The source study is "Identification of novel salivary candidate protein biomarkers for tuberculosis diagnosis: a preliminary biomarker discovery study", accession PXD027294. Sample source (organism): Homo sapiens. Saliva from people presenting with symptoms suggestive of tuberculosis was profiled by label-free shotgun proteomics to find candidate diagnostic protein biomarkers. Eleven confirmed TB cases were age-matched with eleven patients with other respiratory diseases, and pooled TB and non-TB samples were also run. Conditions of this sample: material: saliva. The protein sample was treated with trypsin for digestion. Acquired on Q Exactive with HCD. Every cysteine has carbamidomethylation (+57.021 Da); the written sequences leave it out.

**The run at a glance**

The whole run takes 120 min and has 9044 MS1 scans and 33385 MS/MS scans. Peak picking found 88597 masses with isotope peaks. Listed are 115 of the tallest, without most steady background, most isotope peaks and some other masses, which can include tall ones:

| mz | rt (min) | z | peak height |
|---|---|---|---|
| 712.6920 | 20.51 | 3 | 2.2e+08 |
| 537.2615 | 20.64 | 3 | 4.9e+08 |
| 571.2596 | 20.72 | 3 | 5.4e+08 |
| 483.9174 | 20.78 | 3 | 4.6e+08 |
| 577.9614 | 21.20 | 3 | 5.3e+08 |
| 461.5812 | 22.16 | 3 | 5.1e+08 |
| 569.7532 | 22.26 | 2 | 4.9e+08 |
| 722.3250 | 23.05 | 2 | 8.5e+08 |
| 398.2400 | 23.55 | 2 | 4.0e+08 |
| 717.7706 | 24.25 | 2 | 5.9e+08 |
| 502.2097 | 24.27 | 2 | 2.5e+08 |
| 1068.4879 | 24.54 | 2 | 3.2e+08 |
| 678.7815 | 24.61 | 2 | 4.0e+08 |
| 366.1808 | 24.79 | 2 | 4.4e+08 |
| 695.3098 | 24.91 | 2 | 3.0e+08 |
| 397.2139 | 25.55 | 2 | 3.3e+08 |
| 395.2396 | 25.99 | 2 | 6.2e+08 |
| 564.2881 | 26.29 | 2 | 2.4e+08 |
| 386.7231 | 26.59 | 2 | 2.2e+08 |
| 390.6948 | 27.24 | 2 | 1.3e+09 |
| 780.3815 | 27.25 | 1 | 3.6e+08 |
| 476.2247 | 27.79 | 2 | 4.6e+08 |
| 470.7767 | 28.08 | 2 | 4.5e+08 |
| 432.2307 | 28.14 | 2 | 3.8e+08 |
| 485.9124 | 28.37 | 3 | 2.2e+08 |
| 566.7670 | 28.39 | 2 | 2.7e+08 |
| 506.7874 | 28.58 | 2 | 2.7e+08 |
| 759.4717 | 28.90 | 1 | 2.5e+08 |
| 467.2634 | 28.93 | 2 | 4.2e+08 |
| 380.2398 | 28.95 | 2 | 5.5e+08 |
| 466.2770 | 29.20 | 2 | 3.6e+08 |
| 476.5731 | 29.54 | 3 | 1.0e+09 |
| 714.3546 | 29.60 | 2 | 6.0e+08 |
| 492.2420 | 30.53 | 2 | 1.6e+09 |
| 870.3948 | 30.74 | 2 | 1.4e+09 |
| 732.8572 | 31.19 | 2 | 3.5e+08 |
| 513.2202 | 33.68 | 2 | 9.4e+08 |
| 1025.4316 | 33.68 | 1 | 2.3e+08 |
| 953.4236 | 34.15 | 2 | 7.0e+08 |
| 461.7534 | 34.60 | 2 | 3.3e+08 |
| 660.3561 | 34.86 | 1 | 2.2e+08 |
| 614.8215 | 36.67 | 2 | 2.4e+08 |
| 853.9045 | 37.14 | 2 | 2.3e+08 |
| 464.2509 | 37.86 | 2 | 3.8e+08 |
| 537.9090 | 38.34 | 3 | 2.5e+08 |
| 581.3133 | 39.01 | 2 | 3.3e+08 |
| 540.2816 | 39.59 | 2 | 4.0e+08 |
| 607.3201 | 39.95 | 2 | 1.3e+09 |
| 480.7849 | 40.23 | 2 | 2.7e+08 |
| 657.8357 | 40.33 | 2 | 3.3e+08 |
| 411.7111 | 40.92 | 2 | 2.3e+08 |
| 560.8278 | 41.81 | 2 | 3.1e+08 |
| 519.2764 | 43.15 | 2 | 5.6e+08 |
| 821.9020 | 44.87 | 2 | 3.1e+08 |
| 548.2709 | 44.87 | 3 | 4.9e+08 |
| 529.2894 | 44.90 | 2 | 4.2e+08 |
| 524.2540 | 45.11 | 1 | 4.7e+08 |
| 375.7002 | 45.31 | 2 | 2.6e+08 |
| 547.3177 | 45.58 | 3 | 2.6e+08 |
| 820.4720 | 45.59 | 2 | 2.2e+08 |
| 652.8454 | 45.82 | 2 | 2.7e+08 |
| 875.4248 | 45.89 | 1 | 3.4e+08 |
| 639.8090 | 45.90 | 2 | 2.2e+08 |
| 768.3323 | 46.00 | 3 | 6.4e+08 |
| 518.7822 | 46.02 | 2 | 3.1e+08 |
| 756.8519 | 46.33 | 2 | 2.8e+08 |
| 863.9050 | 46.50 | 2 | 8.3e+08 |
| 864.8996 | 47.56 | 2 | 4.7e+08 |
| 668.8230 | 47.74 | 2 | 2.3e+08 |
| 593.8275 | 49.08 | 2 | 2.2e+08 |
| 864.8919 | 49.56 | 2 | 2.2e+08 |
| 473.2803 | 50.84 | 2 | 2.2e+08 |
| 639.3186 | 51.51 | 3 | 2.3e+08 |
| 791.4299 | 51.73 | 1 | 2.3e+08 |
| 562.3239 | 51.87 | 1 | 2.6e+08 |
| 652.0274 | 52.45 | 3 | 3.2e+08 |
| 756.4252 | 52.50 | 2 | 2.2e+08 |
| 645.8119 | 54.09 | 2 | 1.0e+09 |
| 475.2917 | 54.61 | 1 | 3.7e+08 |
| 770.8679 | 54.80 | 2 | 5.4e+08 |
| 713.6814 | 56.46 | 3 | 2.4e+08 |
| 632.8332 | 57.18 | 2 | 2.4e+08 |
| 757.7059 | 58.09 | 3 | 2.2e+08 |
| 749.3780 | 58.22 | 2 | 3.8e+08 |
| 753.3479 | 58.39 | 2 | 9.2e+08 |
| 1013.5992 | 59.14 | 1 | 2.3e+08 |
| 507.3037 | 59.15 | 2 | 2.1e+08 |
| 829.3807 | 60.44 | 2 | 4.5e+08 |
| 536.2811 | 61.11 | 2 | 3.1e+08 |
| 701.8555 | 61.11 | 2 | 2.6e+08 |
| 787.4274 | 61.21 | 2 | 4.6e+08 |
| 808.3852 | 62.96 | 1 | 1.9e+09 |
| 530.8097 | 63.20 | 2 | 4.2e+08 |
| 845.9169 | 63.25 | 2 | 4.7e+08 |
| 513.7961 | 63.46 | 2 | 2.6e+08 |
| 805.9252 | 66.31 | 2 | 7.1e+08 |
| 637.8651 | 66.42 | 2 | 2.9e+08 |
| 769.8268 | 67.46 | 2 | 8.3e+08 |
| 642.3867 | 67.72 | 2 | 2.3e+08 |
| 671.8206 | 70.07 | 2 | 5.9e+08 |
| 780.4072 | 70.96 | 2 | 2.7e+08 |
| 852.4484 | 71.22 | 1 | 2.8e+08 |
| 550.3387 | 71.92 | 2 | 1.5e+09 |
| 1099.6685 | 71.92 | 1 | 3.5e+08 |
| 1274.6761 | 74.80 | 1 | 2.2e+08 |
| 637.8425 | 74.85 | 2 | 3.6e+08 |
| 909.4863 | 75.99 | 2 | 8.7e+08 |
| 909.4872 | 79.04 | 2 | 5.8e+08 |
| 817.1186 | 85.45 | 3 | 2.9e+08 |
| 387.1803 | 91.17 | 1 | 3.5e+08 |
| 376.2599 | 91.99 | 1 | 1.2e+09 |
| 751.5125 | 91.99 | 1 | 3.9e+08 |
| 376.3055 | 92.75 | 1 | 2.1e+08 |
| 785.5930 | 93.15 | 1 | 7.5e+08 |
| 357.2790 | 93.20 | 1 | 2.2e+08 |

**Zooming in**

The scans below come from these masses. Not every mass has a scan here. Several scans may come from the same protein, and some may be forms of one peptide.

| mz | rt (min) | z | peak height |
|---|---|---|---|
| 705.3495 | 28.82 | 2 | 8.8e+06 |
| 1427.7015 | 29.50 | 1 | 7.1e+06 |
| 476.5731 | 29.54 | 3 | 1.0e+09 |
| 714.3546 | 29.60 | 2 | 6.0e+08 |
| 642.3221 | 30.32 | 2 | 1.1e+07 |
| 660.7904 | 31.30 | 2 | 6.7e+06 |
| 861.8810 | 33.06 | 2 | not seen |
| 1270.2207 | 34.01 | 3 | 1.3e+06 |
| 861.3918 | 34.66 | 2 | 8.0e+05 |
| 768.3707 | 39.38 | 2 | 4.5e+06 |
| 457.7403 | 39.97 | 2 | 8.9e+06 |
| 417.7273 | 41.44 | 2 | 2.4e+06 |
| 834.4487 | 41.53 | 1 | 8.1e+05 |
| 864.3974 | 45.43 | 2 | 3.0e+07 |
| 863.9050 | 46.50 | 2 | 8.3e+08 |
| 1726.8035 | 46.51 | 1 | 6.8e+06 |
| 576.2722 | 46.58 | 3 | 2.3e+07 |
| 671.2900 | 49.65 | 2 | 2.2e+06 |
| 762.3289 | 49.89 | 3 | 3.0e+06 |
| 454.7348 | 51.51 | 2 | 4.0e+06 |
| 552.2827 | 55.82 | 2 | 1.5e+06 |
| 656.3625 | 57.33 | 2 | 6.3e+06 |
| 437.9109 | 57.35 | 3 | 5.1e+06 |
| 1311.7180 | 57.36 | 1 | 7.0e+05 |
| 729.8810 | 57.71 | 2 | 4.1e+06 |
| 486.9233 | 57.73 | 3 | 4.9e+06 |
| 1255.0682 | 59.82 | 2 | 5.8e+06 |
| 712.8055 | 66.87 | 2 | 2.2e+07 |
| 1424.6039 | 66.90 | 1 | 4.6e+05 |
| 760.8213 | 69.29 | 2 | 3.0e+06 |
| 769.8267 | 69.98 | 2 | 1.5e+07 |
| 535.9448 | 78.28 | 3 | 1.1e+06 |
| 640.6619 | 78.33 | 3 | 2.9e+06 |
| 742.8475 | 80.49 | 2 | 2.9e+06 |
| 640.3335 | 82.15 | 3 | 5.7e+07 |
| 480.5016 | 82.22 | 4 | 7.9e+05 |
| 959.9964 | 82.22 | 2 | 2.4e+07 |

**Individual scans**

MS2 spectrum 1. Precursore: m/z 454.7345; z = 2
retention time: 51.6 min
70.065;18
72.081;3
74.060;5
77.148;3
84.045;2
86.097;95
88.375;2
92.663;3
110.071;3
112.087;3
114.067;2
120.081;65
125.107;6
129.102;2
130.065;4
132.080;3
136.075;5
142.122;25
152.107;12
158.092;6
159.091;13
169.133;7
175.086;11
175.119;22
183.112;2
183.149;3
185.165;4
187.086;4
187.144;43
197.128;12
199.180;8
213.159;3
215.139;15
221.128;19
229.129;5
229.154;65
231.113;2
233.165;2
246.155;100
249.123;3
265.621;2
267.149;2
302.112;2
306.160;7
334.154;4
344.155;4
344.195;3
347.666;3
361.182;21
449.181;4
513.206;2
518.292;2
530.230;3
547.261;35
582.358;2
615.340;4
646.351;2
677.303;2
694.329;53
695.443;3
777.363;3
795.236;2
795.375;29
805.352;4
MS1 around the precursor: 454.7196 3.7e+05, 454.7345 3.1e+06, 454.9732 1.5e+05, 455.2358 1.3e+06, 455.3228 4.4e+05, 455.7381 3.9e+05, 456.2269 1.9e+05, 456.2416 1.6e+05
Proposed peptides:
- LTFWDAR	confident, 99%
Source protein: Alpha-amylase 1A (AMY1A, P0DUB6) (or a close relative)
Fragment assignments:
m/z 175.119: y1
m/z 246.155: y2
m/z 361.182: y3
m/z 547.261: y4
m/z 694.329: y5
m/z 347.666: y5++
m/z 795.375: y6
m/z 215.139: b2
m/z 158.092: y1-NH3
m/z 229.129: y2-NH3
m/z 344.155: y3-NH3
m/z 530.230: y4-NH3
m/z 265.621: y4-NH3++
m/z 677.303: y5-NH3
m/z 777.363: y6-H2O
m/z 197.128: b2-H2O
m/z 344.195: b3-H2O
m/z 187.144: a2
m/z 221.128: internal TF-CO
m/z 231.113: internal TF-H2O
m/z 249.123: internal TF
m/z 302.112: internal WD
m/z 306.160: internal FW-CO
m/z 334.154: internal FW
m/z 449.181: internal FWD
m/z 74.060: imm T
m/z 86.097: imm L/I
m/z 112.087: imm R-NH3
m/z 120.081: imm F
m/z 159.091: imm W

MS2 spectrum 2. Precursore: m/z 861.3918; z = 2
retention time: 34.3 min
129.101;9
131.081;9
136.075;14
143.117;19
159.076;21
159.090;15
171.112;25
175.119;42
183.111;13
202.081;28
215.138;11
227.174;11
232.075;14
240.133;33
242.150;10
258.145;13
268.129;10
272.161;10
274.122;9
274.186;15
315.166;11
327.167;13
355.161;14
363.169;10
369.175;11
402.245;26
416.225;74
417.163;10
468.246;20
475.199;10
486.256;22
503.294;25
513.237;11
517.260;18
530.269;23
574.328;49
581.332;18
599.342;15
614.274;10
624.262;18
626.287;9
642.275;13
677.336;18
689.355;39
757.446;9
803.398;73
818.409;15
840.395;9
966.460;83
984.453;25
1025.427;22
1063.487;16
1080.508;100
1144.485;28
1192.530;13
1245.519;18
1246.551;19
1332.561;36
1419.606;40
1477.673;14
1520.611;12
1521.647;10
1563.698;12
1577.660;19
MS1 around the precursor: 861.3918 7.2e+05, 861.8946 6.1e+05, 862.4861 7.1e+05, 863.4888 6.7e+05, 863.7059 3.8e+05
Proposed peptides:
- TGSGD(-h2o)IENYNDATQVR	leaning, 80%
- TGS(-h2o)GDIENYNDATQVR	doubtful, 10%
Same sequence; the site is what is uncertain.
Source protein: Alpha-amylase 1A (AMY1A, P0DUB6) (or a close relative)
Fragment assignments under the best match:
m/z 175.119: y1
m/z 274.186: y2
m/z 402.245: y3
m/z 503.294: y4
m/z 574.328: y5
m/z 689.355: y6
m/z 803.398: y7
m/z 966.460: y8
m/z 1080.508: y9
m/z 1563.698: y14
m/z 159.076: b2
m/z 642.275: b7
m/z 1063.487: y9-NH3
m/z 1192.530: y10-NH3
m/z 624.262: b7-H2O
m/z 131.081: a2
m/z 614.274: a7
m/z 202.081: internal GSG
m/z 268.129: internal GD(-h2o)I
m/z 355.161: internal SGD(-h2o)I
m/z 136.075: imm Y

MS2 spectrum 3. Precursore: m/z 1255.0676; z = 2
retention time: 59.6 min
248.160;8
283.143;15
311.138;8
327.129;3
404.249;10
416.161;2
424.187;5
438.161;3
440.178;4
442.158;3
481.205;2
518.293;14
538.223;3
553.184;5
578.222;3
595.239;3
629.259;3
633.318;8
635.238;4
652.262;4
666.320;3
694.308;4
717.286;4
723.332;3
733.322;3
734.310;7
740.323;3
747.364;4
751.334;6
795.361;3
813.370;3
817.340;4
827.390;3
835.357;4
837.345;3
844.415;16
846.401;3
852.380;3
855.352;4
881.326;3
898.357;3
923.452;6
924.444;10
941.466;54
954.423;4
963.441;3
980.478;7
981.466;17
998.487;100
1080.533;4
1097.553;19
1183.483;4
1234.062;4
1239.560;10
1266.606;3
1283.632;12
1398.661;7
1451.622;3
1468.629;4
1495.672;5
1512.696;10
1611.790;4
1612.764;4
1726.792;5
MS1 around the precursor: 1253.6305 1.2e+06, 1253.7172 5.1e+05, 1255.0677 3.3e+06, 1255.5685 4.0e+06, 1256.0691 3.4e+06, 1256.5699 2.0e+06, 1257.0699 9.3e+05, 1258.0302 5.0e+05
Proposed peptides: none found

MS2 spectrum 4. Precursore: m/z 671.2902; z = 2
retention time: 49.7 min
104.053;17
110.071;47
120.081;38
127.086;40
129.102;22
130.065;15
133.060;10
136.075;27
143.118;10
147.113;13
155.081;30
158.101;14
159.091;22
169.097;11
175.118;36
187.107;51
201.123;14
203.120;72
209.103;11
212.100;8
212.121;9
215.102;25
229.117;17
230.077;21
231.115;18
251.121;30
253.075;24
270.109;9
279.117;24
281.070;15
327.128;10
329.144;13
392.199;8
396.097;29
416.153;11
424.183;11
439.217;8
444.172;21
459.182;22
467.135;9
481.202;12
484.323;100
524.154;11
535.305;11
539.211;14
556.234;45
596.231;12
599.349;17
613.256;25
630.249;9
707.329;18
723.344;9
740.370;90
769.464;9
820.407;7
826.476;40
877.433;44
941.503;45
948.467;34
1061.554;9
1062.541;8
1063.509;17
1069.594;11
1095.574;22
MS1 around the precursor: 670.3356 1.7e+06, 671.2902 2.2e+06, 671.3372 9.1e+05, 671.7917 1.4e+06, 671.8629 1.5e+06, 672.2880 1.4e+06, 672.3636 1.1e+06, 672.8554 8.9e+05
Proposed peptides:
- DVNDWVGPPNDN	confident, 99%
Source protein: Alpha-amylase 1A (AMY1A, P0DUB6)
Fragment assignments:
m/z 133.060: y1
m/z 459.182: y4
m/z 556.234: y5
m/z 613.256: y6
m/z 215.102: b2
m/z 329.144: b3
m/z 444.172: b4
m/z 630.249: b5
m/z 230.077: y2-H2O
m/z 539.211: y5-NH3
m/z 596.231: y6-NH3
m/z 187.107: a2
m/z 159.091: imm W

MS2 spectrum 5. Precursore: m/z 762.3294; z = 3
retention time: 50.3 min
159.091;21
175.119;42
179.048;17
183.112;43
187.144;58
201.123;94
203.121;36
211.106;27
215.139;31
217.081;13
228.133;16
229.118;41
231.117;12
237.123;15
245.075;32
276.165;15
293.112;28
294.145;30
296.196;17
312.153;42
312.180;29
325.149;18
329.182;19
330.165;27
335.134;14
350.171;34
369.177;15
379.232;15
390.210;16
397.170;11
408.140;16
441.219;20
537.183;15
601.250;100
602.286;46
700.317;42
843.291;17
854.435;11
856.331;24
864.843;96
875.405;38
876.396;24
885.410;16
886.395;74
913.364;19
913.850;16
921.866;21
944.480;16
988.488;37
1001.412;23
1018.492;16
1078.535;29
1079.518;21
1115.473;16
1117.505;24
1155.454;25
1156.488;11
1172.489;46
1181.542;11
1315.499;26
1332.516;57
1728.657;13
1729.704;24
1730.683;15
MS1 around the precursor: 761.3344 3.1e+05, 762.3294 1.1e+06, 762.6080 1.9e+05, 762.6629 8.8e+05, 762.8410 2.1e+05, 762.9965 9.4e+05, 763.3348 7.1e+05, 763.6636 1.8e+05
Proposed peptides:
- EVTINPD(-h2o)TTCGNDWVCEHR	tentative, 60%
- EVTINPDT(-h2o)TCGNDWVCEHR	doubtful, 15%
- EVTINPDTT(-h2o)CGNDWVCEHR	doubtful, 15%
Same sequence; the site is what is uncertain.
Source protein: Alpha-amylase 1A (AMY1A, P0DUB6) (or a close relative)
Fragment assignments under the best match:
m/z 175.119: y1
m/z 312.180: y2
m/z 441.219: y3
m/z 601.250: y4
m/z 700.317: y5
m/z 886.395: y6
m/z 1115.473: y8
m/z 1172.489: y9
m/z 1332.516: y10
m/z 864.843: y14++
m/z 921.866: y15++
m/z 229.118: b2
m/z 330.165: b3
m/z 1155.454: y9-NH3
m/z 1315.499: y10-NH3
m/z 856.331: y14-NH3++
m/z 211.106: b2-H2O
m/z 312.153: b3-H2O
m/z 201.123: a2
m/z 187.144: internal TI-CO
m/z 215.139: internal TI
m/z 228.133: internal IN
m/z 329.182: internal TIN
m/z 397.170: internal PD(-h2o)TT
m/z 159.091: imm W

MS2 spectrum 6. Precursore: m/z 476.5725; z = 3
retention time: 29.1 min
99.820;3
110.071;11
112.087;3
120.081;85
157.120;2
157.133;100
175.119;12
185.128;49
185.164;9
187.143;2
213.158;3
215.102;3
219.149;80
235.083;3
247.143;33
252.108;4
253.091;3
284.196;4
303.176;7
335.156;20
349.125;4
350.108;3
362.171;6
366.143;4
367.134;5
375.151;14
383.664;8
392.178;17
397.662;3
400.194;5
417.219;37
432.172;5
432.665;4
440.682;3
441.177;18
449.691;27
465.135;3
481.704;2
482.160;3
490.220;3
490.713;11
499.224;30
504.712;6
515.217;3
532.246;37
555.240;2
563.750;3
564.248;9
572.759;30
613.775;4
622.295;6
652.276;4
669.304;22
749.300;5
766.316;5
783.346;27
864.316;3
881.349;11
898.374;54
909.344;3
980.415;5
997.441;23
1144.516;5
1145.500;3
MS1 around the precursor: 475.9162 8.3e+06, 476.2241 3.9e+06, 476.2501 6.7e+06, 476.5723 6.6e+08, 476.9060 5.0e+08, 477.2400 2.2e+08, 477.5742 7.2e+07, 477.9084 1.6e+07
Proposed peptides:
- ALVFVDNHDNQR	confident, 99%
Source protein: Alpha-amylase 1A (AMY1A, P0DUB6) (or a close relative)
Fragment assignments:
m/z 175.119: y1
m/z 303.176: y2
m/z 417.219: y3
m/z 532.246: y4
m/z 669.304: y5
m/z 335.156: y5++
m/z 783.346: y6
m/z 392.178: y6++
m/z 898.374: y7
m/z 449.691: y7++
m/z 997.441: y8
m/z 499.224: y8++
m/z 1144.516: y9
m/z 572.759: y9++
m/z 622.295: y10++
m/z 185.128: b2
m/z 284.196: b3
m/z 400.194: y3-NH3
m/z 515.217: y4-NH3
m/z 652.276: y5-NH3
m/z 766.316: y6-NH3
m/z 383.664: y6-NH3++
m/z 881.349: y7-NH3
m/z 440.682: y7-H2O++
m/z 441.177: y7-NH3++
m/z 980.415: y8-NH3
m/z 490.220: y8-H2O++
m/z 490.713: y8-NH3++
m/z 563.750: y9-H2O++
m/z 564.248: y9-NH3++
m/z 613.775: y10-NH3++
m/z 157.133: a2
m/z 185.164: internal LV-CO
m/z 213.158: internal LV
m/z 215.102: internal VD
m/z 219.149: internal VF-CO
m/z 247.143: internal VF
m/z 252.108: internal NH
m/z 253.091: internal HD
m/z 362.171: internal FVD
m/z 367.134: internal DNH
m/z 482.160: internal DNHD
m/z 110.071: imm H
m/z 112.087: imm R-NH3
m/z 120.081: imm F

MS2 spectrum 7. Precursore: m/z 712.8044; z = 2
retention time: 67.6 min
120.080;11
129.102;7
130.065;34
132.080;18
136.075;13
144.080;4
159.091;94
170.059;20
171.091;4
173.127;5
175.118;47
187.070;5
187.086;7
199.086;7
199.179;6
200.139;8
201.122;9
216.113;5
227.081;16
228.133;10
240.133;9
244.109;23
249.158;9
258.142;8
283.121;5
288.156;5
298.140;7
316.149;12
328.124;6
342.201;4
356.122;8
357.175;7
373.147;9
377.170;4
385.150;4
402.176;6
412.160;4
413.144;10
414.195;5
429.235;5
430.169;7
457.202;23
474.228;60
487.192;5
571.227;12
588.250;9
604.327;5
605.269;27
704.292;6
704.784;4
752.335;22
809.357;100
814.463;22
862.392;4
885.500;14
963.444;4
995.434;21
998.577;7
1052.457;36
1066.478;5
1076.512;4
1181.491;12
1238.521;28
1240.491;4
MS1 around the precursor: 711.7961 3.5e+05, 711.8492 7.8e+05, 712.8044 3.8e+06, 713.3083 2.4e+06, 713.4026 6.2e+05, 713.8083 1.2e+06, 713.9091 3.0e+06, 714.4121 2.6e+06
Proposed peptides:
- WGEGWGFMPSDR	confident, 99%
Source protein: Alpha-amylase 1A (AMY1A, P0DUB6) (or a close relative)
Fragment assignments:
m/z 175.118: y1
m/z 474.228: y4
m/z 605.269: y5
m/z 752.335: y6
m/z 809.357: y7
m/z 995.434: y8
m/z 1052.457: y9
m/z 1181.491: y10
m/z 1238.521: y11
m/z 244.109: b2
m/z 373.147: b3
m/z 430.169: b4
m/z 457.202: y4-NH3
m/z 412.160: b4-H2O
m/z 216.113: a2
m/z 402.176: a4
m/z 704.292: precursor-NH3++
m/z 187.070: internal GE
m/z 120.080: imm F
m/z 159.091: imm W

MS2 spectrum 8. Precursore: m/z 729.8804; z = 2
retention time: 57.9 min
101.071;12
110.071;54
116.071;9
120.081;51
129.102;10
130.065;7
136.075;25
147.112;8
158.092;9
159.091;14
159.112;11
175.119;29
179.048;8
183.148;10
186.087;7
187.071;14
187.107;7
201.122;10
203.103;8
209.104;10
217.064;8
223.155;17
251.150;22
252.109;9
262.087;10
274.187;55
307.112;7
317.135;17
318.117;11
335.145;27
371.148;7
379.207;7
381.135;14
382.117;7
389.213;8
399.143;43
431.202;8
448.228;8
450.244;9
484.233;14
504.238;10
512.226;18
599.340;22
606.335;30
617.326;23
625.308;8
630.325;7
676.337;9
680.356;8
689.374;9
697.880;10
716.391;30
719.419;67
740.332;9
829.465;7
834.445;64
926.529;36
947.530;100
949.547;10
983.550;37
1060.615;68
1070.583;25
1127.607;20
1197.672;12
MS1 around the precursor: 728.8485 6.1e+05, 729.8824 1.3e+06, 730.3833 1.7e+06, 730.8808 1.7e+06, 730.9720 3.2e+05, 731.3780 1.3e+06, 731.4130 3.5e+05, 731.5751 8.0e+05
Proposed peptides:
- M(ox)NHLIDIGVAGFR	confident, 99%
Source protein: Alpha-amylase 1A (AMY1A, P0DUB6) (or a close relative)
Fragment assignments:
m/z 175.119: y1
m/z 379.207: y3
m/z 450.244: y4
m/z 606.335: y6
m/z 719.419: y7
m/z 834.445: y8
m/z 947.530: y9
m/z 1060.615: y10
m/z 1197.672: y11
m/z 599.340: y11++
m/z 262.087: b2
m/z 399.143: b3
m/z 512.226: b4
m/z 625.308: b5
m/z 740.332: b6
m/z 158.092: y1-NH3
m/z 335.145: b3-CH4SO
m/z 381.135: b3-H2O
m/z 382.117: b3-NH3
m/z 448.228: b4-CH4SO
m/z 676.337: b6-CH4SO
m/z 371.148: a3
m/z 484.233: a4
m/z 697.880: precursor-CH4SO++
m/z 223.155: internal HL-CO
m/z 251.150: internal HL
m/z 252.109: internal NH
m/z 110.071: imm H
m/z 120.081: imm F

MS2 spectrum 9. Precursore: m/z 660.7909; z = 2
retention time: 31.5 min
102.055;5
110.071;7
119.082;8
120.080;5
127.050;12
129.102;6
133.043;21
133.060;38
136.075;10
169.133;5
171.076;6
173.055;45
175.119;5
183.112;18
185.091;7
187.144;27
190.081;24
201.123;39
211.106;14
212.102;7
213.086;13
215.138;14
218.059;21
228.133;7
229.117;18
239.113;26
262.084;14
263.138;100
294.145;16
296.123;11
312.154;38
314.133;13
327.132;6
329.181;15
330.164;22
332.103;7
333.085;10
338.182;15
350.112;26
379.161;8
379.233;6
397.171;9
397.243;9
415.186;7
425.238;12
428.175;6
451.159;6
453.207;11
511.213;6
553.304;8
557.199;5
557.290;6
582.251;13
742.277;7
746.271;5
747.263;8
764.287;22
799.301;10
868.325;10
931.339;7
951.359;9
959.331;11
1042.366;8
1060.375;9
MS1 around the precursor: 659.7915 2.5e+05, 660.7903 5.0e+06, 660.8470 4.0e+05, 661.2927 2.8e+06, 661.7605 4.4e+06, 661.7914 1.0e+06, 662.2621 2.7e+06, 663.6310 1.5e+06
Proposed peptides:
- EVTINPDTTCGN	confident, 99%
Source protein: Alpha-amylase 1A (AMY1A, P0DUB6) (or a close relative)
Fragment assignments:
m/z 133.060: y1
m/z 190.081: y2
m/z 350.112: y3
m/z 451.159: y4
m/z 764.287: y7
m/z 229.117: b2
m/z 330.164: b3
m/z 557.290: b5
m/z 173.055: y2-NH3
m/z 332.103: y3-H2O
m/z 333.085: y3-NH3
m/z 746.271: y7-H2O
m/z 747.263: y7-NH3
m/z 211.106: b2-H2O
m/z 312.154: b3-H2O
m/z 425.238: b4-H2O
m/z 102.055: a1
m/z 201.123: a2
m/z 296.123: internal PDT-H2O
m/z 314.133: internal PDT
m/z 329.181: internal TIN
m/z 428.175: internal NPDT
m/z 133.043: imm C(cam)

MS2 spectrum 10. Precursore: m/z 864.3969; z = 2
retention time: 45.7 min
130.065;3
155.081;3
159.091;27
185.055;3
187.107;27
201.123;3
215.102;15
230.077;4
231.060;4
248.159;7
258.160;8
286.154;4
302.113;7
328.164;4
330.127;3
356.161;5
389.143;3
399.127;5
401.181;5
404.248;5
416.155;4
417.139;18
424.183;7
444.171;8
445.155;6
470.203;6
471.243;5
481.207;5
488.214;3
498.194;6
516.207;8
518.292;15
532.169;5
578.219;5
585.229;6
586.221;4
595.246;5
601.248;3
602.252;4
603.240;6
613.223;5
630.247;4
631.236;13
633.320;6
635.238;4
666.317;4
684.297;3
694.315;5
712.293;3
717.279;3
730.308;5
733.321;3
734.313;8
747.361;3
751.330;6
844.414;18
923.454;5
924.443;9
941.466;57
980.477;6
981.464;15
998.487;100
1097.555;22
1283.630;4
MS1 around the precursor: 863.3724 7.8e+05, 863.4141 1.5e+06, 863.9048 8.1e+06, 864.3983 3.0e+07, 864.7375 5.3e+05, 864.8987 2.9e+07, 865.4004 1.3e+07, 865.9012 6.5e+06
Proposed peptides:
- DVN(deam)DWVGPPNDNGVTK	confident, 99%
Source protein: Alpha-amylase 1A (AMY1A, P0DUB6)
Fragment assignments:
m/z 248.159: y2
m/z 404.248: y4
m/z 518.292: y5
m/z 633.320: y6
m/z 747.361: y7
m/z 844.414: y8
m/z 941.466: y9
m/z 998.487: y10
m/z 1097.555: y11
m/z 1283.630: y12
m/z 215.102: b2
m/z 330.127: b3
m/z 445.155: b4
m/z 631.236: b5
m/z 730.308: b6
m/z 923.454: y9-H2O
m/z 924.443: y9-NH3
m/z 980.477: y10-H2O
m/z 981.464: y10-NH3
m/z 613.223: b5-H2O
m/z 712.293: b6-H2O
m/z 187.107: a2
m/z 603.240: a5
m/z 155.081: internal GP
m/z 201.123: internal VT
m/z 230.077: internal ND
m/z 231.060: internal N(deam)D
m/z 258.160: internal WV-CO
m/z 286.154: internal WV
m/z 302.113: internal DW
m/z 401.181: internal DWV
m/z 417.139: internal N(deam)DW
m/z 424.183: internal PPND
m/z 498.194: internal PNDNG
m/z 516.207: internal VN(deam)DW
m/z 595.246: internal PPNDNG
m/z 159.091: imm W

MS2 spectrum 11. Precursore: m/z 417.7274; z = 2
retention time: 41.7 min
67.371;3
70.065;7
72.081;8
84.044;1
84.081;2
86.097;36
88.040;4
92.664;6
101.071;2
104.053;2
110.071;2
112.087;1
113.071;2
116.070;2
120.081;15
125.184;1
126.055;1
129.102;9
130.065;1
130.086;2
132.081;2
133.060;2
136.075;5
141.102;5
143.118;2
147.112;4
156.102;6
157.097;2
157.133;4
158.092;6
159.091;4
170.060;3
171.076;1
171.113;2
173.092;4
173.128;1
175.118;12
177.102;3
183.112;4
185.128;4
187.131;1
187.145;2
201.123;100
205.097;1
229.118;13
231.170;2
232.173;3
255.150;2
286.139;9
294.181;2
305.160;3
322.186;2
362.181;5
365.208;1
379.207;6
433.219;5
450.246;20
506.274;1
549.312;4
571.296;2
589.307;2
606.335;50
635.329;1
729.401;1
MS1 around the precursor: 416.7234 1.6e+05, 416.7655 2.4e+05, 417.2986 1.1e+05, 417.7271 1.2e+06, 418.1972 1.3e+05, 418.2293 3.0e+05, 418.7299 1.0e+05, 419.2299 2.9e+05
Compared with scan 8, the neutral mass is about 624.31 Da lighter. Shared peaks include scan 8's y1, y3, y4 and y6.
Proposed peptides:
- DIGVAGFR	confident, 99%
Source protein: Alpha-amylase 1A (AMY1A, P0DUB6) (or a close relative)
Fragment assignments:
m/z 175.118: y1
m/z 322.186: y2
m/z 379.207: y3
m/z 450.246: y4
m/z 549.312: y5
m/z 606.335: y6
m/z 229.118: b2
m/z 286.139: b3
m/z 158.092: y1-NH3
m/z 305.160: y2-NH3
m/z 362.181: y3-NH3
m/z 433.219: y4-NH3
m/z 589.307: y6-NH3
m/z 88.040: a1
m/z 201.123: a2
m/z 129.102: internal GV-CO
m/z 143.118: internal IG-CO
m/z 157.097: internal GV
m/z 171.113: internal IG
m/z 177.102: internal GF-CO
m/z 205.097: internal GF
m/z 72.081: imm V
m/z 86.097: imm L/I
m/z 112.087: imm R-NH3
m/z 120.081: imm F

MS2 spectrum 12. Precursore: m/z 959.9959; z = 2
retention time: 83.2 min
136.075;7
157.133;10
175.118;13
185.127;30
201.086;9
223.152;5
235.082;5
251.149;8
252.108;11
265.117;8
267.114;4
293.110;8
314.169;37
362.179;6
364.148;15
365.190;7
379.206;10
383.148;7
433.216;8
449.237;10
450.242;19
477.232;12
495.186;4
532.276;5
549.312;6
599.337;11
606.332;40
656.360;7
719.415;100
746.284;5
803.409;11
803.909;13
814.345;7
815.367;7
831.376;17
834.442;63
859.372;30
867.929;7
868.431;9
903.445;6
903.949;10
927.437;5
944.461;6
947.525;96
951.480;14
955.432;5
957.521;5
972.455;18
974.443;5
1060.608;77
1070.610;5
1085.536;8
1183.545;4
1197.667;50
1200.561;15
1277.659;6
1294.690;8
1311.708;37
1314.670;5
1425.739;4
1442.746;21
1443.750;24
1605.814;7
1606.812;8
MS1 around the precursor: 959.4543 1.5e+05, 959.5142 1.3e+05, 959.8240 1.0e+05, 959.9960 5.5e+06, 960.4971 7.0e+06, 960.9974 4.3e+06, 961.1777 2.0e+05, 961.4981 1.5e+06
Compared with scan 11, the neutral mass is about 1084.54 Da heavier. Shared peaks include scan 11's y1, y3, y4, y5 and y6.
Proposed peptides:
- IAEYMNHLIDIGVAGFR	confident, 99%
Source protein: Alpha-amylase 1A (AMY1A, P0DUB6) (or a close relative)
Fragment assignments:
m/z 175.118: y1
m/z 379.206: y3
m/z 450.242: y4
m/z 549.312: y5
m/z 606.332: y6
m/z 719.415: y7
m/z 834.442: y8
m/z 947.525: y9
m/z 1060.608: y10
m/z 1197.667: y11
m/z 599.337: y11++
m/z 1311.708: y12
m/z 656.360: y12++
m/z 1442.746: y13
m/z 1605.814: y14
m/z 803.409: y14++
m/z 867.929: y15++
m/z 903.445: y16++
m/z 185.127: b2
m/z 314.169: b3
m/z 477.232: b4
m/z 859.372: b7
m/z 972.455: b8
m/z 1085.536: b9
m/z 1200.561: b10
m/z 362.179: y3-NH3
m/z 433.216: y4-NH3
m/z 1294.690: y12-NH3
m/z 955.432: b8-NH3
m/z 1183.545: b10-NH3
m/z 157.133: a2
m/z 449.237: a4
m/z 831.376: a7
m/z 944.461: a8
m/z 951.480: precursor-NH3++
m/z 201.086: internal AE
m/z 223.152: internal HL-CO
m/z 251.149: internal HL
m/z 252.108: internal NH
m/z 265.117: internal EY-CO
m/z 293.110: internal EY
m/z 364.148: internal AEY
m/z 365.190: internal NHL
m/z 383.148: internal MNH
m/z 495.186: internal AEYM
m/z 136.075: imm Y
m/z 803.909: y14++ iso1
m/z 868.431: y15++ iso1
m/z 903.949: y16++ iso1
m/z 1443.750: y13 iso1
m/z 1606.812: y14 iso1

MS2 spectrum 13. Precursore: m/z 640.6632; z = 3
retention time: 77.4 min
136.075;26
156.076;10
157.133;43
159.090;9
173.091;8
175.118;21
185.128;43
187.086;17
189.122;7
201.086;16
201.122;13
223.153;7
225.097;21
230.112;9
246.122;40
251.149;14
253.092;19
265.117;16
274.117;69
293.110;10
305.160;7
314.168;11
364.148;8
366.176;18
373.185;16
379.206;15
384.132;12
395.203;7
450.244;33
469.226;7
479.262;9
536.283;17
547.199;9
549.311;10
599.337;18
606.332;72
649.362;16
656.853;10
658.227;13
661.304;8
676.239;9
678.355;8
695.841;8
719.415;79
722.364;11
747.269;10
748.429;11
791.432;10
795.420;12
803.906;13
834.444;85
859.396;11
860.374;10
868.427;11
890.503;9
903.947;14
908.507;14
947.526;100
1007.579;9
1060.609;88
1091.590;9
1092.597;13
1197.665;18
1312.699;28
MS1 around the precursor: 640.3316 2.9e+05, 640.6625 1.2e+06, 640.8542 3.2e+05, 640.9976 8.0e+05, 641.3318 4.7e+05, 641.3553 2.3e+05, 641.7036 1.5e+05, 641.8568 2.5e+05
Compared with scan 12, the neutral mass is about 0.99 Da heavier. The peaks in common include that scan's y5, y6, y7, y8, y9, y10, y11 and y11++. Moved by the same mass, divided by the ion's charge: scan 12's y12 to 1312.699, y12++ to 656.853, y14++ to 803.906, y15++ to 868.427, y16++ to 903.947.
Proposed peptides:
- IAEYMN(deam)HLIDIGVAGFR	confident, 99%
Source protein: Alpha-amylase 1A (AMY1A, P0DUB6) (or a close relative)
Fragment assignments:
m/z 175.118: y1
m/z 379.206: y3
m/z 450.244: y4
m/z 549.311: y5
m/z 606.332: y6
m/z 719.415: y7
m/z 834.444: y8
m/z 947.526: y9
m/z 1060.609: y10
m/z 1197.665: y11
m/z 599.337: y11++
m/z 1312.699: y12
m/z 656.853: y12++
m/z 722.364: y13++
m/z 803.906: y14++
m/z 868.427: y15++
m/z 903.947: y16++
m/z 185.128: b2
m/z 314.168: b3
m/z 305.160: y2-NH3
m/z 157.133: a2
m/z 173.091: internal AE-CO
m/z 201.086: internal AE
m/z 223.153: internal HL-CO
m/z 225.097: internal N(deam)H-CO
m/z 251.149: internal HL
m/z 253.092: internal N(deam)H
m/z 265.117: internal EY-CO
m/z 293.110: internal EY
m/z 364.148: internal AEY
m/z 366.176: internal N(deam)HL
m/z 384.132: internal MN(deam)H
m/z 479.262: internal N(deam)HLI
m/z 136.075: imm Y

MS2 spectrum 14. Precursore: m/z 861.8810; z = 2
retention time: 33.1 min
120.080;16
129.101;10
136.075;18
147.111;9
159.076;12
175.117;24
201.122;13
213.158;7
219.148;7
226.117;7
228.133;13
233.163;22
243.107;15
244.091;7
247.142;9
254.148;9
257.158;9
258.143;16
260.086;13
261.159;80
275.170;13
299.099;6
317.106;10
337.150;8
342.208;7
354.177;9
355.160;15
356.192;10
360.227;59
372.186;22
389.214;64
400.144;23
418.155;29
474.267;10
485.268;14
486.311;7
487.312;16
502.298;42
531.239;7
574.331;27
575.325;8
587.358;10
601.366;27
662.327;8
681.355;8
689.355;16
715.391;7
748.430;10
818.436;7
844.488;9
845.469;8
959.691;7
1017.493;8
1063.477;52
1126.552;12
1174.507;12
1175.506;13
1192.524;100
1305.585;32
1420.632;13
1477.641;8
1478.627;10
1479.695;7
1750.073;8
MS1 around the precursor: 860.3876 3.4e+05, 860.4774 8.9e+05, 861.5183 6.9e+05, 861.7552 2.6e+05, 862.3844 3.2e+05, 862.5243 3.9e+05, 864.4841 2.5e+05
Proposed peptides:
- TGSGDIEN(-nh3)YNDATQVR	doubtful, 35%
- TGSGDIENYN(-nh3)DATQVR	doubtful, 35%
- another sequence or form	doubtful, 30%
Same sequence; the site is what is uncertain.
Source protein: Alpha-amylase 1A (AMY1A, P0DUB6) (or a close relative), if the peptide is right
Fragment assignments under the best match:
m/z 175.117: y1
m/z 574.331: y5
m/z 689.355: y6
m/z 1063.477: y9
m/z 1192.524: y10
m/z 1305.585: y11
m/z 1420.632: y12
m/z 1477.641: y13
m/z 159.076: b2
m/z 418.155: b5
m/z 531.239: b6
m/z 257.158: y2-NH3
m/z 1174.507: y10-H2O
m/z 1175.506: y10-NH3
m/z 400.144: b5-H2O
m/z 260.086: internal SGD
m/z 317.106: internal GSGD
m/z 136.075: imm Y

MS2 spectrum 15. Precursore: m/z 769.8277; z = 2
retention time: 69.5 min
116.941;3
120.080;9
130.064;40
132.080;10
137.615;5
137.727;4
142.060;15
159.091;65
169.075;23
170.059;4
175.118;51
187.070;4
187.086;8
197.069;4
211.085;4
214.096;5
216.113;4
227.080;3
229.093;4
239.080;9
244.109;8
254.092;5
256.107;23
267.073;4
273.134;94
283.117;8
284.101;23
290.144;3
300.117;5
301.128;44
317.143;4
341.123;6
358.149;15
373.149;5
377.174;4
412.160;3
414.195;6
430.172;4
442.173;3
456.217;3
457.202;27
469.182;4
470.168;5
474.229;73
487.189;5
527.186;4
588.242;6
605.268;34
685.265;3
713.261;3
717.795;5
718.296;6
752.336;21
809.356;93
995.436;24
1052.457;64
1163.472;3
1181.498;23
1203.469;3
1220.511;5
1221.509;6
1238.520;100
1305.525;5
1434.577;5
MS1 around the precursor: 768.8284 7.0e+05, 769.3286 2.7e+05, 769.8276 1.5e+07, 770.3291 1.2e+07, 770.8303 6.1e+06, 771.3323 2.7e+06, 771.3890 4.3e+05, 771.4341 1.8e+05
Against scan 7, this peptide measures about 114.05 Da heavier. Recurring here: scan 7's y4, y5, y6, y7, y8, y9, y10 and y11. Shifted by that mass: that scan's b2 to 358.149 (b3 here), b3 to 487.189 (b4 here).
Proposed peptides:
- NWGEGWGFMPSDR	confident, 99%
Source protein: Alpha-amylase 1A (AMY1A, P0DUB6) (or a close relative)
Fragment assignments:
m/z 175.118: y1
m/z 290.144: y2
m/z 377.174: y3
m/z 474.229: y4
m/z 605.268: y5
m/z 752.336: y6
m/z 809.356: y7
m/z 995.436: y8
m/z 1052.457: y9
m/z 1181.498: y10
m/z 1238.520: y11
m/z 301.128: b2
m/z 358.149: b3
m/z 487.189: b4
m/z 456.217: y4-H2O
m/z 457.202: y4-NH3
m/z 588.242: y5-NH3
m/z 1220.511: y11-H2O
m/z 283.117: b2-H2O
m/z 284.101: b2-NH3
m/z 341.123: b3-NH3
m/z 469.182: b4-H2O
m/z 470.168: b4-NH3
m/z 527.186: b5-NH3
m/z 713.261: b6-NH3
m/z 273.134: a2
m/z 187.070: internal GE
m/z 216.113: internal WG-CO
m/z 244.109: internal WG
m/z 300.117: internal PSD
m/z 373.149: internal WGE
m/z 430.172: internal WGEG
m/z 120.080: imm F
m/z 159.091: imm W
m/z 1221.509: y11-H2O iso1

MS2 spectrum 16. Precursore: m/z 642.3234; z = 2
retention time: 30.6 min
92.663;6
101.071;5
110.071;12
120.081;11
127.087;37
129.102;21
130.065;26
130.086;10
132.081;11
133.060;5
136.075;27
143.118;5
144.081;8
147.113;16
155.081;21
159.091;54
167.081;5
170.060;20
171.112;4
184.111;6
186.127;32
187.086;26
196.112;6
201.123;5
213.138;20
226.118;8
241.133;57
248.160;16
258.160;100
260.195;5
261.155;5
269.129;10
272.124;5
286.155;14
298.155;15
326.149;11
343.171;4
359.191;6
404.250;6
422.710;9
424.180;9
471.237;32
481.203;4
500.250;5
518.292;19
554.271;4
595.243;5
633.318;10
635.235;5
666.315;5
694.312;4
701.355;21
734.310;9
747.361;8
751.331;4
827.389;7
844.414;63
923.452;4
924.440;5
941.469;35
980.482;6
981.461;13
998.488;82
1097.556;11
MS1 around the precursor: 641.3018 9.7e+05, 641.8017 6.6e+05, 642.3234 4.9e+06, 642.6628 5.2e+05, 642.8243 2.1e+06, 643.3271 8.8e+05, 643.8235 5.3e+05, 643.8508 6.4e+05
Against scan 10, the neutral mass is about 444.15 Da lighter. Shared peaks include that scan's y4, y5, y6, y7, y8, y9, y10 and y11. Moved by the same mass: that scan's b6 to 286.155 (b2 here).
Proposed peptides:
- WVGPPNDNGVTK	confident, 99%
Source protein: Alpha-amylase 1A (AMY1A, P0DUB6)
Fragment assignments:
m/z 147.113: y1
m/z 248.160: y2
m/z 404.250: y4
m/z 518.292: y5
m/z 633.318: y6
m/z 747.361: y7
m/z 844.414: y8
m/z 422.710: y8++
m/z 941.469: y9
m/z 471.237: y9++
m/z 998.488: y10
m/z 1097.556: y11
m/z 286.155: b2
m/z 129.102: y1-H2O
m/z 130.086: y1-NH3
m/z 827.389: y8-NH3
m/z 923.452: y9-H2O
m/z 924.440: y9-NH3
m/z 980.482: y10-H2O
m/z 981.461: y10-NH3
m/z 258.160: a2
m/z 127.087: internal GP-CO
m/z 155.081: internal GP
m/z 201.123: internal VT
m/z 424.180: internal PPND
m/z 595.243: internal PPNDNG
m/z 159.091: imm W

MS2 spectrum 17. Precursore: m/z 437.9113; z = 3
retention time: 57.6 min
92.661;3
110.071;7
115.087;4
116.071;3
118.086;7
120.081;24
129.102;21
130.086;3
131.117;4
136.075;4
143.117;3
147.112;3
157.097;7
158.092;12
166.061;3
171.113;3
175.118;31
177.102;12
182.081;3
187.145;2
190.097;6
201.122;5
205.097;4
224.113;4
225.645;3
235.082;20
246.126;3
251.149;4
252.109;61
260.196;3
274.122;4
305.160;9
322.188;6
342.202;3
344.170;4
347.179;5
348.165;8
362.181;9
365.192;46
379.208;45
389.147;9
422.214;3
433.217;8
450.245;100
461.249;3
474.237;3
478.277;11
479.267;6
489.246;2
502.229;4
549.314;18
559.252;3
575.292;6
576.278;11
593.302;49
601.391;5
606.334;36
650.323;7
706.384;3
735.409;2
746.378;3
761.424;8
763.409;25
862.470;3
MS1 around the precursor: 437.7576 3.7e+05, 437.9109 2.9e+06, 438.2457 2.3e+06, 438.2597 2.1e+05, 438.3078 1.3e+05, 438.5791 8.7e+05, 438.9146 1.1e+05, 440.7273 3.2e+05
Compared with scan 11, the neutral mass is about 477.27 Da heavier. Shared peaks include scan 11's y1, y2, y3, y4, y5 and y6. Shifted by that mass: scan 11's b2 to 706.384 (b6 here), b3 to 763.409 (b7 here).
Proposed peptides:
- NHLIDIGVAGFR	confident, 99%
Source protein: Alpha-amylase 1A (AMY1A, P0DUB6) (or a close relative)
Fragment assignments:
m/z 175.118: y1
m/z 322.188: y2
m/z 379.208: y3
m/z 450.245: y4
m/z 549.314: y5
m/z 606.334: y6
m/z 252.109: b2
m/z 365.192: b3
m/z 478.277: b4
m/z 593.302: b5
m/z 706.384: b6
m/z 763.409: b7
m/z 862.470: b8
m/z 158.092: y1-NH3
m/z 305.160: y2-NH3
m/z 362.181: y3-NH3
m/z 433.217: y4-NH3
m/z 235.082: b2-NH3
m/z 347.179: b3-H2O
m/z 348.165: b3-NH3
m/z 461.249: b4-NH3
m/z 575.292: b5-H2O
m/z 576.278: b5-NH3
m/z 746.378: b7-NH3
m/z 224.113: a2
m/z 735.409: a7
m/z 129.102: internal GV-CO
m/z 143.117: internal IG-CO
m/z 157.097: internal GV
m/z 171.113: internal IG
m/z 177.102: internal GF-CO
m/z 205.097: internal GF
m/z 251.149: internal HL
m/z 342.202: internal LID
m/z 110.071: imm H
m/z 120.081: imm F

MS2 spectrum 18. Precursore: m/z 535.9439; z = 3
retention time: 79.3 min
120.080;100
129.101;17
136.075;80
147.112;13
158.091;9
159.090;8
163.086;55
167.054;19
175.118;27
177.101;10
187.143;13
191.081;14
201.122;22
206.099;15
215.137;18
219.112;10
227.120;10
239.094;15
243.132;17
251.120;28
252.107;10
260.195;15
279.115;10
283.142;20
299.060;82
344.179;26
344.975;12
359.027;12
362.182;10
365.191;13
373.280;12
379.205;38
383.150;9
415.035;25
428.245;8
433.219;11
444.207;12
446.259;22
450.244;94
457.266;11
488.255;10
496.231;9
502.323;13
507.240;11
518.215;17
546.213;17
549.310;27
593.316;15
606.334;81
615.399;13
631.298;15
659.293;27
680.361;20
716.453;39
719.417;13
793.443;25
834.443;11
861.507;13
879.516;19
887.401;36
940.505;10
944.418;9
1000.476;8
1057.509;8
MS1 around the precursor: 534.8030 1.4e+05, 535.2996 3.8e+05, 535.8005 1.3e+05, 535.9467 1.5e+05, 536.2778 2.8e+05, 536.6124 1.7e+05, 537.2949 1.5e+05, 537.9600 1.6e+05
Relative to scan 17, this peptide measures about 294.10 Da heavier. Shared peaks include that scan's y1, y3, y4, y5 and y6. Shifted by that mass: scan 17's b2 to 546.213 (b4 here), b3 to 659.293 (b5 here), b5 to 887.401 (b7 here), b6 to 1000.476 (b8 here), b7 to 1057.509 (b9 here).
Proposed peptides:
- YMNHLIDIGVAGFR	confident, 99%
Source protein: Alpha-amylase 1A (AMY1A, P0DUB6) (or a close relative)
Fragment assignments:
m/z 175.118: y1
m/z 379.205: y3
m/z 450.244: y4
m/z 549.310: y5
m/z 606.334: y6
m/z 719.417: y7
m/z 834.443: y8
m/z 546.213: b4
m/z 659.293: b5
m/z 887.401: b7
m/z 444.207: b7++
m/z 1000.476: b8
m/z 1057.509: b9
m/z 158.091: y1-NH3
m/z 362.182: y3-NH3
m/z 433.219: y4-NH3
m/z 518.215: a4
m/z 631.298: a5
m/z 252.107: internal NH
m/z 365.191: internal NHL
m/z 383.150: internal MNH
m/z 496.231: internal MNHL
m/z 120.080: imm F
m/z 136.075: imm Y

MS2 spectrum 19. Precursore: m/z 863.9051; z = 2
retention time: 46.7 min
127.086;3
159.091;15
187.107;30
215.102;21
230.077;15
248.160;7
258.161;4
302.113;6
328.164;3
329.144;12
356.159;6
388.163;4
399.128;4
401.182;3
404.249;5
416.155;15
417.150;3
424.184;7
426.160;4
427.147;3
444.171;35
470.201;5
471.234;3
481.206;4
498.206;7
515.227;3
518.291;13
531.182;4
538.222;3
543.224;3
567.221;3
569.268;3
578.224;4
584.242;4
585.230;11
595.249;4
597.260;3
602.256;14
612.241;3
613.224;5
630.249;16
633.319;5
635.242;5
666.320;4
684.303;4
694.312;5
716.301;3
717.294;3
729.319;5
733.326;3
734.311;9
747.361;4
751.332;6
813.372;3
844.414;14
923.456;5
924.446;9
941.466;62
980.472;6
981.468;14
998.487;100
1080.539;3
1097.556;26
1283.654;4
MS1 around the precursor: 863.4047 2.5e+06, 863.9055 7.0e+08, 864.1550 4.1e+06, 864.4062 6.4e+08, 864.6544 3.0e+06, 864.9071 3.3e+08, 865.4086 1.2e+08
Relative to scan 10, this peptide measures about 0.98 Da lighter. Recurring here: scan 10's y4, y5, y6, y7, y8, y9, y10 and y11. Moved by the same mass: that scan's b3 to 329.144, b4 to 444.171, b5 to 630.249, b6 to 729.319.
Proposed peptides:
- DVNDWVGPPNDNGVTK	confident, 99%
Source protein: Alpha-amylase 1A (AMY1A, P0DUB6)
Fragment assignments:
m/z 248.160: y2
m/z 404.249: y4
m/z 518.291: y5
m/z 633.319: y6
m/z 747.361: y7
m/z 844.414: y8
m/z 941.466: y9
m/z 471.234: y9++
m/z 998.487: y10
m/z 1097.556: y11
m/z 215.102: b2
m/z 329.144: b3
m/z 444.171: b4
m/z 630.249: b5
m/z 729.319: b6
m/z 923.456: y9-H2O
m/z 924.446: y9-NH3
m/z 980.472: y10-H2O
m/z 981.468: y10-NH3
m/z 1080.539: y11-NH3
m/z 426.160: b4-H2O
m/z 427.147: b4-NH3
m/z 612.241: b5-H2O
m/z 613.224: b5-NH3
m/z 187.107: a2
m/z 602.256: a5
m/z 230.077: internal ND
m/z 302.113: internal DW
m/z 401.182: internal DWV
m/z 416.155: internal NDW
m/z 424.184: internal PPND
m/z 515.227: internal VNDW
m/z 538.222: internal PPNDN
m/z 595.249: internal PPNDNG
m/z 597.260: internal PNDNGV
m/z 159.091: imm W

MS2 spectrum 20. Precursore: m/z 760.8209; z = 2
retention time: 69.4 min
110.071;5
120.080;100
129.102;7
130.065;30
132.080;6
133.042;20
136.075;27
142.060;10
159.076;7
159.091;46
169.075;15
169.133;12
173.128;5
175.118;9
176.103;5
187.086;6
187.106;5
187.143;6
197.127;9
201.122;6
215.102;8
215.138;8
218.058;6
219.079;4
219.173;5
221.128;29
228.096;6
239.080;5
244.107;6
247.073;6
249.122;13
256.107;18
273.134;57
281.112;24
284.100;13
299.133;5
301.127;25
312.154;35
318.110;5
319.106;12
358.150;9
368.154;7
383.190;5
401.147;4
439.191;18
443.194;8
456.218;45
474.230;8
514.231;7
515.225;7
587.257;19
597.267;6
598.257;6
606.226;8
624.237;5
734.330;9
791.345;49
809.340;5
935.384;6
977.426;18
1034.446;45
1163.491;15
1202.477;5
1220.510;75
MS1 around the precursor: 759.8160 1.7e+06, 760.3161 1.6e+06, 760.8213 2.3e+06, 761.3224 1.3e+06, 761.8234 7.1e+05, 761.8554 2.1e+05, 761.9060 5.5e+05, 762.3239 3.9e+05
Compared with scan 15, the neutral mass is about 18.01 Da lighter. Recurring here: that scan's b2, b3 and y1. Shifted by that mass: scan 15's y4 to 456.218, y5 to 587.257, y6 to 734.330, y7 to 791.345, y8 to 977.426.
Proposed peptides:
- NWGEGWGFMPSD(-h2o)R	leaning, 80%
- NWGEGWGFMPS(-h2o)DR	doubtful, 10%
Same sequence; the site is what is uncertain.
Source protein: Alpha-amylase 1A (AMY1A, P0DUB6) (or a close relative)
Fragment assignments under the best match:
m/z 175.118: y1
m/z 456.218: y4
m/z 587.257: y5
m/z 734.330: y6
m/z 791.345: y7
m/z 977.426: y8
m/z 1034.446: y9
m/z 1163.491: y10
m/z 1220.510: y11
m/z 301.127: b2
m/z 358.150: b3
m/z 439.191: y4-NH3
m/z 284.100: b2-NH3
m/z 273.134: a2
m/z 244.107: internal WG
m/z 120.080: imm F
m/z 159.091: imm W

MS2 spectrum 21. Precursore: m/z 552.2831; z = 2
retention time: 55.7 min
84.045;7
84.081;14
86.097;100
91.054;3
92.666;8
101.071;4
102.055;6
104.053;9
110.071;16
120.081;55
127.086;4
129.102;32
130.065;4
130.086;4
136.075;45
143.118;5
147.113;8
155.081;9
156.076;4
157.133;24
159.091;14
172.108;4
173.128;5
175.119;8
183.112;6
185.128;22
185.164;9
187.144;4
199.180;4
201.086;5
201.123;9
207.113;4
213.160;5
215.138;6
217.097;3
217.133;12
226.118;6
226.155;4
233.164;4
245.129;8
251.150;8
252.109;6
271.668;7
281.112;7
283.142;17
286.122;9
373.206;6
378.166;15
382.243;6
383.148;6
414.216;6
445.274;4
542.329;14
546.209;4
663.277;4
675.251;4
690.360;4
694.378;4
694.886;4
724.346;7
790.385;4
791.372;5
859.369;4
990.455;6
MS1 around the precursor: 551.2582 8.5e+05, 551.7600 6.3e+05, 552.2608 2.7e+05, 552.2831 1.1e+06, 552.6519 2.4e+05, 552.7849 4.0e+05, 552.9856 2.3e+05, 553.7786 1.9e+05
Against scan 12, this peptide measures about 815.43 Da lighter. Recurring here: scan 12's b2 and b7. Moved by the same mass: scan 12's y11 to 382.243 (y3 here), y14 to 790.385 (y6 here).
Proposed peptides:
- IAEYMNHLI	tentative, 60%
- another sequence or form	tentative, 40%
Source protein: Alpha-amylase 1A (AMY1A, P0DUB6) (or a close relative), if the peptide is right
Fragment assignments:
m/z 382.243: y3
m/z 790.385: y6
m/z 990.455: y8
m/z 185.128: b2
m/z 859.369: b7
m/z 157.133: a2
m/z 383.148: internal MNH
m/z 546.209: internal YMNH
m/z 84.045: imm E-H2O
m/z 86.097: imm L/I
m/z 102.055: imm E
m/z 104.053: imm M
m/z 110.071: imm H
m/z 136.075: imm Y

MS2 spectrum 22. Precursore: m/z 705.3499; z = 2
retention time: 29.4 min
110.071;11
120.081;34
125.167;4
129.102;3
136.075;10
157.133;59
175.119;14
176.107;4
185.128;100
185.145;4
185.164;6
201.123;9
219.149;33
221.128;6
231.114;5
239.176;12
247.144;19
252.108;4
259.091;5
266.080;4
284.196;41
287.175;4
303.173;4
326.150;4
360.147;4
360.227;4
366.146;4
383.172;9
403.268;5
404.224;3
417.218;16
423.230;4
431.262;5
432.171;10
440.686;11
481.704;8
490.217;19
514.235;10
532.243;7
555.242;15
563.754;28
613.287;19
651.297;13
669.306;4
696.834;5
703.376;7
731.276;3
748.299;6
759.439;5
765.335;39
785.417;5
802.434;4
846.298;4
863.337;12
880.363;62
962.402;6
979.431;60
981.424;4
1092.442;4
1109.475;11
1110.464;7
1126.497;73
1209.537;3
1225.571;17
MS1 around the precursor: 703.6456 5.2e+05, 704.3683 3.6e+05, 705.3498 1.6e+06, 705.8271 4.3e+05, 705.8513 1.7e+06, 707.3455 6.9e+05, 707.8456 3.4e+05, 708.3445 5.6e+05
Proposed peptides: unassigned

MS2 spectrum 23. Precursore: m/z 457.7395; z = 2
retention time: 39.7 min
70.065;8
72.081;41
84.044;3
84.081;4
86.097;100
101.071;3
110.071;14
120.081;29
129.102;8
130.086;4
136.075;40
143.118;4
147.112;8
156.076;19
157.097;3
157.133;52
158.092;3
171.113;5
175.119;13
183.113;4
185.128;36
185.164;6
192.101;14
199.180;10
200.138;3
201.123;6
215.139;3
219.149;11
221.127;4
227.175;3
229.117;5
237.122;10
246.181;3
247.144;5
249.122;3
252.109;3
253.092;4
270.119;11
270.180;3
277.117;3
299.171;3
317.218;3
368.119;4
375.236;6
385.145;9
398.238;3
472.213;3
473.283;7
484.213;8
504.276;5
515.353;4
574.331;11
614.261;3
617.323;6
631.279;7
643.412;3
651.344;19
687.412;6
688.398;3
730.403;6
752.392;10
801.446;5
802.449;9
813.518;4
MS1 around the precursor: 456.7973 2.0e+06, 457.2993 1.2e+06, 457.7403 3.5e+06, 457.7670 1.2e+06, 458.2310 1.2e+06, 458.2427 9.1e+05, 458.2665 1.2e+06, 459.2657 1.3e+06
Compared with scan 6, this peptide measures about 513.23 Da lighter. The peaks in common include that scan's b2. Moved by the same mass: scan 6's y5 to 156.076 (y1 here), y6 to 270.119 (y2 here), y7 to 385.145 (y3 here), y8 to 484.213 (y4 here), y9 to 631.279 (y5 here).
Proposed peptides:
- ALVFVDNH	confident, 99%
Source protein: Alpha-amylase 1A (AMY1A, P0DUB6) (or a close relative)
Fragment assignments:
m/z 156.076: y1
m/z 270.119: y2
m/z 385.145: y3
m/z 484.213: y4
m/z 631.279: y5
m/z 185.128: b2
m/z 252.109: y2-H2O
m/z 253.092: y2-NH3
m/z 368.119: y3-NH3
m/z 614.261: y5-NH3
m/z 157.133: a2
m/z 219.149: internal VF-CO
m/z 247.144: internal VF
m/z 72.081: imm V
m/z 86.097: imm L/I
m/z 110.071: imm H
m/z 120.081: imm F

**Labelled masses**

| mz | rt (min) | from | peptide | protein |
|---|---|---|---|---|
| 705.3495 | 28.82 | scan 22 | unknown | - |
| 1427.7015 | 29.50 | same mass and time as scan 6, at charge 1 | ALVFVDNHDNQR | AMY1A (or a close relative) |
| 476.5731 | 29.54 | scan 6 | ALVFVDNHDNQR | AMY1A (or a close relative) |
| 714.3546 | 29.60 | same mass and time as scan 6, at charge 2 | ALVFVDNHDNQR | AMY1A (or a close relative) |
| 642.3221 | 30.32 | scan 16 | WVGPPNDNGVTK | AMY1A |
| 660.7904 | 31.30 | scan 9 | EVTINPDTTCGN | AMY1A (or a close relative) |
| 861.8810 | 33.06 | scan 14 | TGSGDIEN(-nh3)YNDATQVR (only a guess) | AMY1A (or a close relative), if the peptide is right |
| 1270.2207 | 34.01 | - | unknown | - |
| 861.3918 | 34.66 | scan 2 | TGSGD(-h2o)IENYNDATQVR (site uncertain) | AMY1A (or a close relative) |
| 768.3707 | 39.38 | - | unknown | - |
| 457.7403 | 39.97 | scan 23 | ALVFVDNH | AMY1A (or a close relative) |
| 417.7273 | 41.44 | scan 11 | DIGVAGFR | AMY1A (or a close relative) |
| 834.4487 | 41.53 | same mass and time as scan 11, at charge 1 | DIGVAGFR | AMY1A (or a close relative) |
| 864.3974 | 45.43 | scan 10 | DVN(deam)DWVGPPNDNGVTK | AMY1A |
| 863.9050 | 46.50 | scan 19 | DVNDWVGPPNDNGVTK | AMY1A |
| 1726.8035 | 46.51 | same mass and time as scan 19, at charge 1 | DVNDWVGPPNDNGVTK | AMY1A |
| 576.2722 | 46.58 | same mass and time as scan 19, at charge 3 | DVNDWVGPPNDNGVTK | AMY1A |
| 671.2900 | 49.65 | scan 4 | DVNDWVGPPNDN | AMY1A |
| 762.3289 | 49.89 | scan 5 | EVTINPD(-h2o)TTCGNDWVCEHR (site uncertain) | AMY1A (or a close relative) |
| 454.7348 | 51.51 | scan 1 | LTFWDAR | AMY1A (or a close relative) |
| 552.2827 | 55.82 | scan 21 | IAEYMNHLI (uncertain) | AMY1A (or a close relative), if the peptide is right |
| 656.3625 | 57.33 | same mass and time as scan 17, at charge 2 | NHLIDIGVAGFR | AMY1A (or a close relative) |
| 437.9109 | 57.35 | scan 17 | NHLIDIGVAGFR | AMY1A (or a close relative) |
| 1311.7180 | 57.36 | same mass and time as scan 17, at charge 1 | NHLIDIGVAGFR | AMY1A (or a close relative) |
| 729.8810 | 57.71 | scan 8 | M(ox)NHLIDIGVAGFR | AMY1A (or a close relative) |
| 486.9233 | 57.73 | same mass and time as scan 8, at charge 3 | M(ox)NHLIDIGVAGFR | AMY1A (or a close relative) |
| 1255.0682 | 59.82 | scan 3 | unknown | - |
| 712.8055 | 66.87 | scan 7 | WGEGWGFMPSDR | AMY1A (or a close relative) |
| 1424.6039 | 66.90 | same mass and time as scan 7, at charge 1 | WGEGWGFMPSDR | AMY1A (or a close relative) |
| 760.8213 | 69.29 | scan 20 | NWGEGWGFMPSD(-h2o)R (site uncertain) | AMY1A (or a close relative) |
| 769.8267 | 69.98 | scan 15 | NWGEGWGFMPSDR | AMY1A (or a close relative) |
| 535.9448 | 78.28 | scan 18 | YMNHLIDIGVAGFR | AMY1A (or a close relative) |
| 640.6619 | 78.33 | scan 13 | IAEYMN(deam)HLIDIGVAGFR | AMY1A (or a close relative) |
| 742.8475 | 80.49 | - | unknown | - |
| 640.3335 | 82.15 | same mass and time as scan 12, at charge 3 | IAEYMNHLIDIGVAGFR | AMY1A (or a close relative) |
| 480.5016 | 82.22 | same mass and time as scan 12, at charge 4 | IAEYMNHLIDIGVAGFR | AMY1A (or a close relative) |
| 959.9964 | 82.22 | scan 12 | IAEYMNHLIDIGVAGFR | AMY1A (or a close relative) |

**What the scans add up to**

- Scans 1, 2, 4, 5, 6, 7, 8, 9, 10, 11, 12, 13, 15, 16, 17, 18, 19, 20 and 23: 16 peptides of Alpha-amylase 1A (AMY1A, P0DUB6). These scans cover residues 158-173, 194-210, 294-318, 328-334 and 368-402 of its 511 residues. 13 of the peptides could also come from a close relative. Scans 14 and 21 may belong here too.